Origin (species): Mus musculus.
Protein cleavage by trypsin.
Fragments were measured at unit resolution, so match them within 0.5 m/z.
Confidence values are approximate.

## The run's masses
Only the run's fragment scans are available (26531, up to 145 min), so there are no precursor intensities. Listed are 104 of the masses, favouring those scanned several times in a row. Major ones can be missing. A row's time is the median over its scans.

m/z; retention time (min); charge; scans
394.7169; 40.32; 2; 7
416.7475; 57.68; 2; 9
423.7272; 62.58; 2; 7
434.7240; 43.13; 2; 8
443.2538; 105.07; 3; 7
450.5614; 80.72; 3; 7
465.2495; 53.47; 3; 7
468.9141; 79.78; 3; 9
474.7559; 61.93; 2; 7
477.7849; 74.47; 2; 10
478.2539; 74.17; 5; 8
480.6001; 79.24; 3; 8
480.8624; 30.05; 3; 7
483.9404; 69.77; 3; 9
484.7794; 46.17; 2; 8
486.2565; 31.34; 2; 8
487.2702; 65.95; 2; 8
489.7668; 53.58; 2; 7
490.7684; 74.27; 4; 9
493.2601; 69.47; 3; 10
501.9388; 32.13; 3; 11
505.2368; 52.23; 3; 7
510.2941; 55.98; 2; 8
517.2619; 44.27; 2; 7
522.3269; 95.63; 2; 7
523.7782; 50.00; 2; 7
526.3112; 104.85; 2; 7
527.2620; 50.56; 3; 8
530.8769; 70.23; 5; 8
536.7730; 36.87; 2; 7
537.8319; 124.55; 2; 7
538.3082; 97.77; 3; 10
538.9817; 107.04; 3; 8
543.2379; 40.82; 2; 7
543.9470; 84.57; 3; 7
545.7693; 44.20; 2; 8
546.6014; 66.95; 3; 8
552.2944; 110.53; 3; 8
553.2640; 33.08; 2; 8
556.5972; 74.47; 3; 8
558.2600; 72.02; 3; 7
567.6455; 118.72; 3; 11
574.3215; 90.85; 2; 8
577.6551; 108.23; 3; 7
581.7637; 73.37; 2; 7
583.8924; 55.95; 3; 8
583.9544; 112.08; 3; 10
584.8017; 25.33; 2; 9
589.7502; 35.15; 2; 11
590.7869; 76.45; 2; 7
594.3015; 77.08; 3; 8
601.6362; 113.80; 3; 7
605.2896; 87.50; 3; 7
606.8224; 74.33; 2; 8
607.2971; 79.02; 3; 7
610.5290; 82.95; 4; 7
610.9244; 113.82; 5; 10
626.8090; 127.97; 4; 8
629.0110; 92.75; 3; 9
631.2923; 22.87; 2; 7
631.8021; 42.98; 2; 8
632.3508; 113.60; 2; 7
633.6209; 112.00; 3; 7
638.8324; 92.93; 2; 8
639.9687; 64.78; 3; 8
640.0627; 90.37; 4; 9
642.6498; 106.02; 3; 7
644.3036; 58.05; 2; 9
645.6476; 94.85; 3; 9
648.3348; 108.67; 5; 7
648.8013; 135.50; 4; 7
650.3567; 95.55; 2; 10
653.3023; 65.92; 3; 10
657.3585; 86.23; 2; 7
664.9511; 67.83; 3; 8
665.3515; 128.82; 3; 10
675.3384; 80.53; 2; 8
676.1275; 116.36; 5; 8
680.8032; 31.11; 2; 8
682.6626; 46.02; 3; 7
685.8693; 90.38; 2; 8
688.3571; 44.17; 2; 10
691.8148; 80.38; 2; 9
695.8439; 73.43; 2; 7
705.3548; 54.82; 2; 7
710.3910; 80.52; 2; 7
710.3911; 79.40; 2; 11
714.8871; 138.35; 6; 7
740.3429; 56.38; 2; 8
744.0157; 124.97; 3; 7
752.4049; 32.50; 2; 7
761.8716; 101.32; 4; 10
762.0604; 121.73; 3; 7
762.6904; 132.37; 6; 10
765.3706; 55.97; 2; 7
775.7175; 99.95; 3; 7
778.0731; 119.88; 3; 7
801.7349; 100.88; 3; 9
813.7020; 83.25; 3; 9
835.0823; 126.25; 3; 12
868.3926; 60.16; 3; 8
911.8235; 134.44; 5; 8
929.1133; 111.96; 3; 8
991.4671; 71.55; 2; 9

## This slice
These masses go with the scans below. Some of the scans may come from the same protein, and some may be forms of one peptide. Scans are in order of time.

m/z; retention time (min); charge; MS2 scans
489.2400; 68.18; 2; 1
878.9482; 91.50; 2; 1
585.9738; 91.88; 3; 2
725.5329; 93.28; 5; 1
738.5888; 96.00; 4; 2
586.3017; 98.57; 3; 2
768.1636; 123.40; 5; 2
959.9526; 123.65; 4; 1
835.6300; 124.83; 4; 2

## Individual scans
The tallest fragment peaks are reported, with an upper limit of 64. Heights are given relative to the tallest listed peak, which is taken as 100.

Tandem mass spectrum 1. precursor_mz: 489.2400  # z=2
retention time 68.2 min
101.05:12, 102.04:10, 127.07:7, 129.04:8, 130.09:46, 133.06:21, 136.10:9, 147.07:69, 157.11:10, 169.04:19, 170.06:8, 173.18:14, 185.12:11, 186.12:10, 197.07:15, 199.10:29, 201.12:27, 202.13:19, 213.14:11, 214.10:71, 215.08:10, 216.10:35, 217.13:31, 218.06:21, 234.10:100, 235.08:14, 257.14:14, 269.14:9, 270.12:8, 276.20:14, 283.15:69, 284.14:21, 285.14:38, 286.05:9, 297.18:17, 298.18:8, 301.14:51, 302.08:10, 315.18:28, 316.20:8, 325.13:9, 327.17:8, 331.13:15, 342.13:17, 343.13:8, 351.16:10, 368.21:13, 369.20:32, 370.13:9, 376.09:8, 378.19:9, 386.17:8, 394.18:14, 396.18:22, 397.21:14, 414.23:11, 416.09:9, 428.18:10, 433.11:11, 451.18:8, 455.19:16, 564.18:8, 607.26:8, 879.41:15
Fragment assignments:
147.07  y1+ +Q
234.10  y2+ +S
394.18  y3+ +C[+57.0215]
451.18  y4+ +G
564.18  y5+ +L
214.10  b2+ +VN
301.14  b3+ +S
414.23  b4+ +I
129.04  y1-H2O+
216.10  y2-H2O+
376.09  y3-H2O+
433.11  y4-H2O+
197.07  b2-NH3+
283.15  b3-H2O+
396.18  b4-H2O+
First choice: VNSILGC[+57.0215]SQ
Assignment confidence: near certain
From: Hemopexin (Hpx, Q91X72)

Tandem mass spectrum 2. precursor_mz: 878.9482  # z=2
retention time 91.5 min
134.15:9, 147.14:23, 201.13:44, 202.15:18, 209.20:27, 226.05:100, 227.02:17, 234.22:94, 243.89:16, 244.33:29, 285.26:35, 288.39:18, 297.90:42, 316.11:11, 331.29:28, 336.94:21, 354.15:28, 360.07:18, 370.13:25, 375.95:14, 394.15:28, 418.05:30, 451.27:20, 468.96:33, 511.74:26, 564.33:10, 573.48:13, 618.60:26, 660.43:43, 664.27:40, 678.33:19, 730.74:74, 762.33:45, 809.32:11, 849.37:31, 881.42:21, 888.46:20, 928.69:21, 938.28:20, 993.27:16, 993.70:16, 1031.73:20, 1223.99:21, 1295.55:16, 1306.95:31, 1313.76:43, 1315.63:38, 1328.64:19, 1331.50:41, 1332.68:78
Against scan 1, the neutral mass is about 779.42 Da heavier. Recurring here: scan 1's y1+, y2+, y3+, y4+ and y5+. Moved by the same mass: that scan's b2+ to 993.70 (b9+ here).
Fragment assignments:
147.14  y1+ +Q
234.22  y2+ +S
394.15  y3+ +C[+57.0215]
451.27  y4+ +G
564.33  y5+ +L
1331.50  y12+
730.74  y13++ +Q
201.13  b2+ +SL
297.90  b3+ +P
993.70  b9+
1306.95  b12+ +SIL
762.33  b7-NH3+ or b14++
First choice: SLPQPQKVN[+0.9840]SILGC[+57.0215]SQ
Assignment confidence: likely
Next best: SLPQPQ[+0.9840]KVNSILGC[+57.0215]SQ [long shot]
These differ only in where the modification sits.
From: Hemopexin (Hpx, Q91X72)

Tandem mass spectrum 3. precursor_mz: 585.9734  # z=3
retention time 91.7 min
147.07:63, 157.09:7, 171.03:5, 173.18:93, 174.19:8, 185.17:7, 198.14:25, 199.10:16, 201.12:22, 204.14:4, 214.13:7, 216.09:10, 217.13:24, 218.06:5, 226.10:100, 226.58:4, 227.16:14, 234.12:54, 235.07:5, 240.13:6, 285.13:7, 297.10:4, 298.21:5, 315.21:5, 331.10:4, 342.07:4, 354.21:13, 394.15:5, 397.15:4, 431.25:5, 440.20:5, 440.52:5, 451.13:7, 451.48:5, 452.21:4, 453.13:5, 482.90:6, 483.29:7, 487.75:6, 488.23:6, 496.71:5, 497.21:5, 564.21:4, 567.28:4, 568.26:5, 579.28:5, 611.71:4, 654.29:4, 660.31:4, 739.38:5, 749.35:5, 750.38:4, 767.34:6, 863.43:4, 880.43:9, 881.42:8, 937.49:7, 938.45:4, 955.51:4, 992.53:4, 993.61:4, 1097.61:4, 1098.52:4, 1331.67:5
Against scan 1, the neutral mass is about 778.43 Da heavier. The peaks in common include that scan's y1+, y2+, y3+, y4+ and y5+. Moved by the same mass: that scan's b2+ to 992.53 (b9+ here).
Fragment assignments:
147.07  y1+ +Q
234.12  y2+ +S
394.15  y3+ +C[+57.0215]
451.13  y4+ +G
564.21  y5+ +L
201.12  b2+ +SL
298.21  b3+ +P
992.53  b9+
496.71  b9++
216.09  y2-H2O+
217.13  y2-NH3+
660.31  y6-NH3+
173.18  a2+
First choice: SLPQPQKVNSILGC[+57.0215]SQ
Assignment confidence: near certain
From: Hemopexin (Hpx, Q91X72)

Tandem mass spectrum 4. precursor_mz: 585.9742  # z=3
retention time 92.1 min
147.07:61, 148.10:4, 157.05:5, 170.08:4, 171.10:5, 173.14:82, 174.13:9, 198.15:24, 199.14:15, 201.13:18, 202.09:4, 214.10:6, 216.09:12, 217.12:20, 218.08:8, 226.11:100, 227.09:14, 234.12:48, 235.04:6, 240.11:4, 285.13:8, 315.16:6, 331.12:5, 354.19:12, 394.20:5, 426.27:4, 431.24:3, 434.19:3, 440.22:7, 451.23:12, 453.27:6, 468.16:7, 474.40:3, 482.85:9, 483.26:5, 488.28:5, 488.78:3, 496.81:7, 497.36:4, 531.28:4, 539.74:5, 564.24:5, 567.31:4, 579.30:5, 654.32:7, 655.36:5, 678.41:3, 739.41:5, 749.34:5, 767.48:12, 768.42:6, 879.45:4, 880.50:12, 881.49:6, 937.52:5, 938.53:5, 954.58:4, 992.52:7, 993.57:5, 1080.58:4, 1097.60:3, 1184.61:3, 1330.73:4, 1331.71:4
The same precursor as scan 3 and at about the same time. Shared peaks include scan 3's b2+, b9+, b9++, y1+, y2+, y3+, y4+ and y5+.
Fragment assignments:
147.07  y1+ +Q
234.12  y2+ +S
394.20  y3+ +C[+57.0215]
451.23  y4+ +G
564.24  y5+ +L
1330.73  y12+
201.13  b2+ +SL
426.27  b4+ +PQ
992.52  b9+
496.81  b9++
216.09  y2-H2O+
217.12  y2-NH3+
434.19  y4-NH3+
173.14  a2+
993.57  b9+ isotope
1331.71  y12+ isotope
First choice: SLPQPQKVNSILGC[+57.0215]SQ
Assignment confidence: near certain
From: Hemopexin (Hpx, Q91X72)

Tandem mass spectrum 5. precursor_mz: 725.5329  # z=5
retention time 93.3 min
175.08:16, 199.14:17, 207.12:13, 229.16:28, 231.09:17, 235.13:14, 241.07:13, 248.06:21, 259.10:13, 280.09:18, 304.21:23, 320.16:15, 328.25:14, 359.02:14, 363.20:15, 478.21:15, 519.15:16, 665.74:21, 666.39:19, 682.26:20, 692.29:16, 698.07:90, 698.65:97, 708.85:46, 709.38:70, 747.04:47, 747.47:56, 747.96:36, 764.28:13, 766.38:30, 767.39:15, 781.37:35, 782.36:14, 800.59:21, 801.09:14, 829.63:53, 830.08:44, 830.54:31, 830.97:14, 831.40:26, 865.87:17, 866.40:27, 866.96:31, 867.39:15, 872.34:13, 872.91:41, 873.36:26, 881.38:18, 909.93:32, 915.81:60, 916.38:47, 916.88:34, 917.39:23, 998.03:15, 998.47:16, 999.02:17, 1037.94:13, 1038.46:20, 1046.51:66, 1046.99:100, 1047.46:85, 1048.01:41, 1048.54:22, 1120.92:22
Fragment assignments:
175.08  y1+ +R
708.85  y11++
766.38  y12++ +D
916.38  y15++ +TAK
998.47  y16++ +Y
1046.51  y17++ +P
698.07  y17+++
747.47  y18+++ +F
800.59  y19+++ +C[+57.0215]
829.63  y20+++ +S
235.13  b2+ +YA
363.20  b3+ +Q
478.21  b4+ +D
682.26  b6+ +FG
781.37  b7+ +V
1047.46  b18++
764.28  b7-NH3+
207.12  a2+
782.36  b7+ isotope
First choice: YAQDFGVVEESC[+57.0215]FPYTAKDSPC[+57.0215]KPRENC[+57.0215]LR
Assignment confidence: near certain
From: Dipeptidyl peptidase 1 (Ctsc, P97821)

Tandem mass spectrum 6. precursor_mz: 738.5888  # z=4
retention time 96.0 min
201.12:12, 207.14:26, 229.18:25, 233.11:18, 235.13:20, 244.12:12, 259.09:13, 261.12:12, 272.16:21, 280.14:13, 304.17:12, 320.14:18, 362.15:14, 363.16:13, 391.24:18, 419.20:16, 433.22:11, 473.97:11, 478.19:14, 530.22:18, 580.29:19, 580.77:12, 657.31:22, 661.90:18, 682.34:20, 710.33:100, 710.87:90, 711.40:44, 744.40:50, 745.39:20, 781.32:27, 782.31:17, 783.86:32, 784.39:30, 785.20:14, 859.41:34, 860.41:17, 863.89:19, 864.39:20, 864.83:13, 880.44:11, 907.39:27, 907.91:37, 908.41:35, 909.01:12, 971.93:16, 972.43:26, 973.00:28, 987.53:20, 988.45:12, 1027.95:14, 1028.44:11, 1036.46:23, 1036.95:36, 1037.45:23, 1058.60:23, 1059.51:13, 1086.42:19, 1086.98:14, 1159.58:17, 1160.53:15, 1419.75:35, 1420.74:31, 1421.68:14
Against scan 5, this peptide measures about 672.30 Da lighter. The peaks in common include that scan's b2+, b4+, b6+ and b7+. Shifted by that mass, divided by the ion's charge: that scan's y15++ to 580.29 (y10++ here), y16++ to 661.90 (y11++ here), y17++ to 710.33 (y12++ here), y17+++ to 473.97 (y12+++ here).
Fragment assignments:
272.16  y2+ +PR
657.31  y5+ +PC[+57.0215]K
744.40  y6+ +S
859.41  y7+ +D
987.53  y8+ +K
1058.60  y9+ +A
1159.58  y10+ +T
580.29  y10++
661.90  y11++ +Y
1419.75  y12+ +P
710.33  y12++
473.97  y12+++
783.86  y13++ +F
907.91  y15++ +SC[+57.0215]
972.43  y16++ +E
1036.95  y17++ +E
1086.42  y18++ +V
235.13  b2+ +YA
478.19  b4+ +QD
682.34  b6+ +FG
781.32  b7+ +V
880.44  b8+ +V
207.14  a2+
863.89  y14++ or y22+++
745.39  y6+ isotope
782.31  b7+ isotope
860.41  y7+ isotope
988.45  y8+ isotope
1059.51  y9+ isotope
1160.53  y10+ isotope
1420.74  y12+ isotope
First choice: YAQDFGVVEESC[+57.0215]FPYTAKDSPC[+57.0215]KPR
Assignment confidence: near certain
From: Dipeptidyl peptidase 1 (Ctsc, P97821)

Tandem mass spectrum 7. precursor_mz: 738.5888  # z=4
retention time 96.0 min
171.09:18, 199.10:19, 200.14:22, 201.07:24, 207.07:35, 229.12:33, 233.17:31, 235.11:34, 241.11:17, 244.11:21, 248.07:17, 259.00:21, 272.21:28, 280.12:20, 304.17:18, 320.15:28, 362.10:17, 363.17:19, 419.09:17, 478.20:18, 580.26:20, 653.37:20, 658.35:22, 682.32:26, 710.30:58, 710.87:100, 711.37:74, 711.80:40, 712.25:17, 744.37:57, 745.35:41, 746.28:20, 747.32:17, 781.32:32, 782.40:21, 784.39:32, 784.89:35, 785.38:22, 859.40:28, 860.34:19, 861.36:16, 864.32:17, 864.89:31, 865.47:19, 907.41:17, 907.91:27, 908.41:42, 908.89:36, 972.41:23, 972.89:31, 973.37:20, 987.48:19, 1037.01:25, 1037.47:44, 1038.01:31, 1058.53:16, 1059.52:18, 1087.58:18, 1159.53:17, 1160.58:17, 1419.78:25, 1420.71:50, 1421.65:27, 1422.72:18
The same precursor as scan 6 and at about the same time. The peaks in common include that scan's y8+, y9+, y10+, y10++, y12+, y12++, y15++ and y16++.
Fragment assignments:
272.21  y2+ +PR
744.37  y6+
859.40  y7+ +D
987.48  y8+ +K
1058.53  y9+ +A
1159.53  y10+ +T
580.26  y10++
1419.78  y12+ +PY
710.30  y12++
784.39  y13++ +F
907.91  y15++ +SC[+57.0215]
972.41  y16++ +E
235.11  b2+ +YA
363.17  b3+ +Q
478.20  b4+ +D
682.32  b6+ +FG
781.32  b7+ +V
1038.01  b18-H2O++
207.07  a2+
860.34  y7+ isotope
First choice: YAQDFGVVEESC[+57.0215]FPYTAKDSPC[+57.0215]KPR
Assignment confidence: near certain
From: Dipeptidyl peptidase 1 (Ctsc, P97821)

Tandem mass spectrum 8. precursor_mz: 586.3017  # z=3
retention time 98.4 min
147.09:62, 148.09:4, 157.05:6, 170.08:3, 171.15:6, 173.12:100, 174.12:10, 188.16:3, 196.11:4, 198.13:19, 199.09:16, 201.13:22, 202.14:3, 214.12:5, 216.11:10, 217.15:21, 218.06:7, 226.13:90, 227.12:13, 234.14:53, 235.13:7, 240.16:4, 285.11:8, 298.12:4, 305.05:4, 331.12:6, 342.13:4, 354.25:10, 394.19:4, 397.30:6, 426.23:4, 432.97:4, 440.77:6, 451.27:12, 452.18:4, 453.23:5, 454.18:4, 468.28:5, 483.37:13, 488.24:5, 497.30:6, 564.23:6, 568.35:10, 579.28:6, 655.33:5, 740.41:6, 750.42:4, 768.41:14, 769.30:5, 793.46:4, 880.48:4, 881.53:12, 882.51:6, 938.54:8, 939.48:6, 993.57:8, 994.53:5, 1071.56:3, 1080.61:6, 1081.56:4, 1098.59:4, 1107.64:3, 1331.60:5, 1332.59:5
Compared with scan 4, this peptide measures about 0.98 Da heavier. Shared peaks include scan 4's b2+, b4+, b9++, y1+, y2+, y3+, y4+ and y5+.
Fragment assignments:
147.09  y1+ +Q
234.14  y2+ +S
394.19  y3+ +C[+57.0215]
451.27  y4+ +G
564.23  y5+ +L
1331.60  y12+
201.13  b2+ +SL
298.12  b3+ +P
426.23  b4+ +Q
993.57  b9+
497.30  b9++
1080.61  b10+ +S
216.11  y2-H2O+
217.15  y2-NH3+
173.12  a2+
452.18  y4+ isotope
994.53  b9+ isotope
1081.56  b10+ isotope
1332.59  y12+ isotope
First choice: SLPQPQKVN[+0.9840]SILGC[+57.0215]SQ
Assignment confidence: likely
Next best: SLPQPQ[+0.9840]KVNSILGC[+57.0215]SQ [long shot]
These differ only in where the modification sits.
From: Hemopexin (Hpx, Q91X72)

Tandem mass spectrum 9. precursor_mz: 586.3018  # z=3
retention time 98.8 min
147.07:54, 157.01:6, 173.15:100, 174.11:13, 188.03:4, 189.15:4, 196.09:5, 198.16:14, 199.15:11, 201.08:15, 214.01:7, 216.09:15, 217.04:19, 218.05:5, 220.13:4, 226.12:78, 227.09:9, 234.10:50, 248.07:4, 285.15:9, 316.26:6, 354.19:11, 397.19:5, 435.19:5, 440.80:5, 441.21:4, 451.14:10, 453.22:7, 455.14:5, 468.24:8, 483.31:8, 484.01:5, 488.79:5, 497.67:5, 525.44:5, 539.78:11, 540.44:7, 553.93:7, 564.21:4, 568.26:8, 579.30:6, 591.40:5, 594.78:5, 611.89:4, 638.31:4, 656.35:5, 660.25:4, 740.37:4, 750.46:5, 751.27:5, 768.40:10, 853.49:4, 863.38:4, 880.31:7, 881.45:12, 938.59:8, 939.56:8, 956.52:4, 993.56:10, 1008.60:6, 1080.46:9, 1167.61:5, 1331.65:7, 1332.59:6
Relative to scan 4, the neutral mass is about 0.98 Da heavier. Recurring here: that scan's b2+, y1+, y2+, y4+ and y5+.
Fragment assignments:
147.07  y1+ +Q
234.10  y2+ +S
451.14  y4+ +GC[+57.0215]
564.21  y5+ +L
553.93  y10++
1331.65  y12+ +PQ
201.08  b2+ +SL
993.56  b9+
1080.46  b10+ +S
216.09  y2-H2O+
217.04  y2-NH3+
660.25  y6-NH3+
173.15  a2+
1332.59  y12+ isotope
First choice: SLPQPQKVN[+0.9840]SILGC[+57.0215]SQ
Assignment confidence: likely
Next best: SLPQPQ[+0.9840]KVNSILGC[+57.0215]SQ [long shot]; SLPQ[+0.9840]PQKVNSILGC[+57.0215]SQ [long shot]
These differ only in where the modification sits.
From: Hemopexin (Hpx, Q91X72)

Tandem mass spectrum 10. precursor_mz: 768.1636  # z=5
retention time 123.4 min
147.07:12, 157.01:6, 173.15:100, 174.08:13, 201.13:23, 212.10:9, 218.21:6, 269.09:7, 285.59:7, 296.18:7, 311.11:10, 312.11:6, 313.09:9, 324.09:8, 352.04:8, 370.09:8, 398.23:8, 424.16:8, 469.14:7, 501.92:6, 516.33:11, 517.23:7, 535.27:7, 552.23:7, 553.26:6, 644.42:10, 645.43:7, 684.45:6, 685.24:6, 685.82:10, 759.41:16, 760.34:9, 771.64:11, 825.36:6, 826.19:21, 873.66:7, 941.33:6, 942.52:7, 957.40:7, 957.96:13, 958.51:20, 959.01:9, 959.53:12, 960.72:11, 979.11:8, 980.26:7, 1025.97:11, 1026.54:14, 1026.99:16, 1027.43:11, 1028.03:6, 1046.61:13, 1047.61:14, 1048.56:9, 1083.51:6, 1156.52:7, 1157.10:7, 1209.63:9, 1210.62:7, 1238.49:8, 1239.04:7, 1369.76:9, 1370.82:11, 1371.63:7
Fragment assignments:
147.07  y1+ +K
218.21  y2+ +A
516.33  y5+ +LNA
644.42  y6+ +K
759.41  y7+ +D
959.53  y9+ +SI
1046.61  y10+ +S
1209.63  y11+ +Y
1369.76  y12+ +C[+57.0215]
685.82  y12++
957.96  y17++
1026.99  y18++ +H
1156.52  y20++ +FI
771.64  y20+++
1238.49  y21++ +Y
201.13  b2+ +SL
469.14  b5+ +GPN
942.52  y9-NH3+
552.23  b6-H2O+
173.15  a2+
760.34  y7+ isotope
1210.62  y11+ isotope
First choice: SLGPNTC[+57.0215]SSNGSSLYFIHGPN[+0.9840]LYC[+57.0215]YSSIDKLNAAK
Assignment confidence: toss-up
Next best: SLGPNTC[+57.0215]SSNGSSLYFIHGPNLYC[+57.0215]YSSIDKLN[+0.9840]AAK [long shot]; SLGPNTC[+57.0215]SSN[+0.9840]GSSLYFIHGPNLYC[+57.0215]YSSIDKLNAAK [long shot]
These differ only in where the modification sits.
From: Hemopexin (Hpx, Q91X72), if the peptide is right

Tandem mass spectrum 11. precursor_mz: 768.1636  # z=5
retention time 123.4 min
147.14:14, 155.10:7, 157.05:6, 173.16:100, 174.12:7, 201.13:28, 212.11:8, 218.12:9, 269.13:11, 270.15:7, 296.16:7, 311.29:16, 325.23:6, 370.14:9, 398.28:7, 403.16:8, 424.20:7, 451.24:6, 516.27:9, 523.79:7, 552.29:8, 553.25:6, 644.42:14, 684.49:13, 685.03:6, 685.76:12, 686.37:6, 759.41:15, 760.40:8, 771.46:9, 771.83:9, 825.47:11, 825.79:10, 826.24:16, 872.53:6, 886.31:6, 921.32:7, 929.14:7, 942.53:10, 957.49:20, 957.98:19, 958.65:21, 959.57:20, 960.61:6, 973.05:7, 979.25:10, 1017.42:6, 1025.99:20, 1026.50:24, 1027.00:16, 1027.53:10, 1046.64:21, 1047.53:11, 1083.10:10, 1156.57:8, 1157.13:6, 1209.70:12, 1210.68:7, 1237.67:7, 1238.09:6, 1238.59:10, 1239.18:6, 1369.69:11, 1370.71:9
Fragment assignments:
147.14  y1+ +K
218.12  y2+ +A
403.16  y4+ +NA
516.27  y5+ +L
644.42  y6+ +K
759.41  y7+ +D
872.53  y8+ +I
959.57  y9+ +S
1046.64  y10+ +S
523.79  y10++
1209.70  y11+ +Y
1369.69  y12+ +C[+57.0215]
957.98  y17++
1026.50  y18++ +H
1083.10  y19++ +I
1156.57  y20++ +F
771.46  y20+++
1238.59  y21++ +Y
825.79  y21+++
201.13  b2+ +SL
942.53  y9-NH3+
451.24  b5-H2O+
552.29  b6-H2O+
886.31  b9-H2O+
173.16  a2+
760.40  y7+ isotope
960.61  y9+ isotope
1047.53  y10+ isotope
1210.68  y11+ isotope
1370.71  y12+ isotope
First choice: SLGPNTC[+57.0215]SSNGSSLYFIHGPN[+0.9840]LYC[+57.0215]YSSIDKLNAAK
Assignment confidence: toss-up
Next best: SLGPNTC[+57.0215]SSN[+0.9840]GSSLYFIHGPNLYC[+57.0215]YSSIDKLNAAK [long shot]
These differ only in where the modification sits.
From: Hemopexin (Hpx, Q91X72)

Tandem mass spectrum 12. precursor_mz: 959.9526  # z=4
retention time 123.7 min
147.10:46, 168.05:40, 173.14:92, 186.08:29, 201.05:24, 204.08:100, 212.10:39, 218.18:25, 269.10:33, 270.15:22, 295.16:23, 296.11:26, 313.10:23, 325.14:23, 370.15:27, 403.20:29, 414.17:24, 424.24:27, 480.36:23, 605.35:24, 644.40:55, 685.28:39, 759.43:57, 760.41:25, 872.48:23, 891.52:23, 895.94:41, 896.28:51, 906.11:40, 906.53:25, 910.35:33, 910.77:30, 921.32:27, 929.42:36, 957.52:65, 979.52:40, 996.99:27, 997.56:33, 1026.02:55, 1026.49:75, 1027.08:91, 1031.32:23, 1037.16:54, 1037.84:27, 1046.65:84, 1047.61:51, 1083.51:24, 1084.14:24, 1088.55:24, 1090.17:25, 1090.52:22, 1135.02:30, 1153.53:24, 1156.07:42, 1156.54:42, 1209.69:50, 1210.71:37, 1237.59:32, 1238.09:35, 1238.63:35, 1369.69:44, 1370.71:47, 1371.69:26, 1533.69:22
Fragment assignments:
147.10  y1+ +K
218.18  y2+ +A
403.20  y4+ +NA
644.40  y6+ +KL
759.43  y7+ +D
872.48  y8+ +I
480.36  y9++ +S
1046.65  y10+ +S
1209.69  y11+ +Y
605.35  y11++
1369.69  y12+ +C[+57.0215]
957.52  y17++
1026.49  y18++ +H
1156.54  y20++ +FI
1238.09  y21++ +Y
921.32  y24+++ +SSL
1090.17  y29+++
201.05  b2+ +SL
1153.53  b22++
173.14  a2+
760.41  y7+ isotope
1047.61  y10+ isotope
1210.71  y11+ isotope
1370.71  y12+ isotope
First choice: SLGPNTC[+57.0215]SSN[+0.9840]GSSLYFIHGPNLYC[+57.0215]YSSIDKLNAAK
Assignment confidence: toss-up
Next best: SLGPNTC[+57.0215]SSNGSSLYFIHGPN[+0.9840]LYC[+57.0215]YSSIDKLNAAK [long shot]; SLGPN[+0.9840]TC[+57.0215]SSNGSSLYFIHGPNLYC[+57.0215]YSSIDKLNAAK [long shot]
These differ only in where the modification sits.
From: Hemopexin (Hpx, Q91X72)

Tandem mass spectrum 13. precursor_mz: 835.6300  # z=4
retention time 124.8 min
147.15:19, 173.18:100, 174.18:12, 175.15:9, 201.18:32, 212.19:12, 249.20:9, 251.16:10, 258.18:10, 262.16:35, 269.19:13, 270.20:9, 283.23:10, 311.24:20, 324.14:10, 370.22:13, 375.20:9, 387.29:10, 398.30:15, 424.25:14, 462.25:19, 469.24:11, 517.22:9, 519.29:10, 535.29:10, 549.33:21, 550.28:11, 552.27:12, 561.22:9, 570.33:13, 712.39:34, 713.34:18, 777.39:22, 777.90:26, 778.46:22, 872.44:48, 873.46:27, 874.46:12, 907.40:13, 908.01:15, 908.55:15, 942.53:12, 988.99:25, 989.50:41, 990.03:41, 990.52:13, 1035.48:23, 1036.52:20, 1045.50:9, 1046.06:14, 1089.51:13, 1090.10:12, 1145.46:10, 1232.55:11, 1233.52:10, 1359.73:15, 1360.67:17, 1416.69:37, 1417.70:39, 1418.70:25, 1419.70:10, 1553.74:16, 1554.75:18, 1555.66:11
Fragment assignments:
147.15  y1+ +K
262.16  y2+ +D
375.20  y3+ +I
462.25  y4+ +S
549.33  y5+ +S
712.39  y6+ +Y
872.44  y7+ +C[+57.0215]
1035.48  y8+ +Y
1359.73  y11+ +PNL
1416.69  y12+ +G
1553.74  y13+ +H
777.39  y13++
907.40  y15++ +FI
988.99  y16++ +Y
1045.50  y17++ +L
1089.51  y18++ +S
201.18  b2+ +SL
258.18  b3+ +G
469.24  b5+ +PN
570.33  b6+ +T
552.27  b6-H2O+
1145.46  b12-H2O+
1232.55  b13-H2O+
173.18  a2+
873.46  y7+ isotope
1417.70  y12+ isotope
1554.75  y13+ isotope
First choice: SLGPNTC[+57.0215]SSN[+0.9840]GSSLYFIHGPNLYC[+57.0215]YSSIDK
Assignment confidence: toss-up
Next best: SLGPNTC[+57.0215]SSNGSSLYFIHGPN[+0.9840]LYC[+57.0215]YSSIDK [toss-up]
These differ only in where the modification sits.
From: Hemopexin (Hpx, Q91X72)

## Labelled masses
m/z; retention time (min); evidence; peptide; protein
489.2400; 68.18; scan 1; VNSILGC[+57.0215]SQ; Hpx
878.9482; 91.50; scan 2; SLPQPQKVN[+0.9840]SILGC[+57.0215]SQ (site uncertain); Hpx
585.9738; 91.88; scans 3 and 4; SLPQPQKVNSILGC[+57.0215]SQ; Hpx
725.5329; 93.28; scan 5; YAQDFGVVEESC[+57.0215]FPYTAKDSPC[+57.0215]KPRENC[+57.0215]LR; Ctsc
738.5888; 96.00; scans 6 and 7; YAQDFGVVEESC[+57.0215]FPYTAKDSPC[+57.0215]KPR; Ctsc
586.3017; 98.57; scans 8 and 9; SLPQPQKVN[+0.9840]SILGC[+57.0215]SQ (site uncertain); Hpx
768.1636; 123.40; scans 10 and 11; SLGPNTC[+57.0215]SSNGSSLYFIHGPN[+0.9840]LYC[+57.0215]YSSIDKLNAAK (site uncertain); Hpx
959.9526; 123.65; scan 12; SLGPNTC[+57.0215]SSN[+0.9840]GSSLYFIHGPNLYC[+57.0215]YSSIDKLNAAK (site uncertain); Hpx
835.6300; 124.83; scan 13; SLGPNTC[+57.0215]SSN[+0.9840]GSSLYFIHGPNLYC[+57.0215]YSSIDK (site uncertain); Hpx

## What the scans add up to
- Scans 1, 2, 3, 4, 8, 9, 11, 12 and 13: 4 peptides of Hemopexin (Hpx, Q91X72). These scans cover residues 410-460 of its 460 residues. Scan 10 may belong here too.
- Scans 5, 6 and 7: 2 peptides of Dipeptidyl peptidase 1 (Ctsc, P97821). These scans cover residues 309-338 of its 462 residues.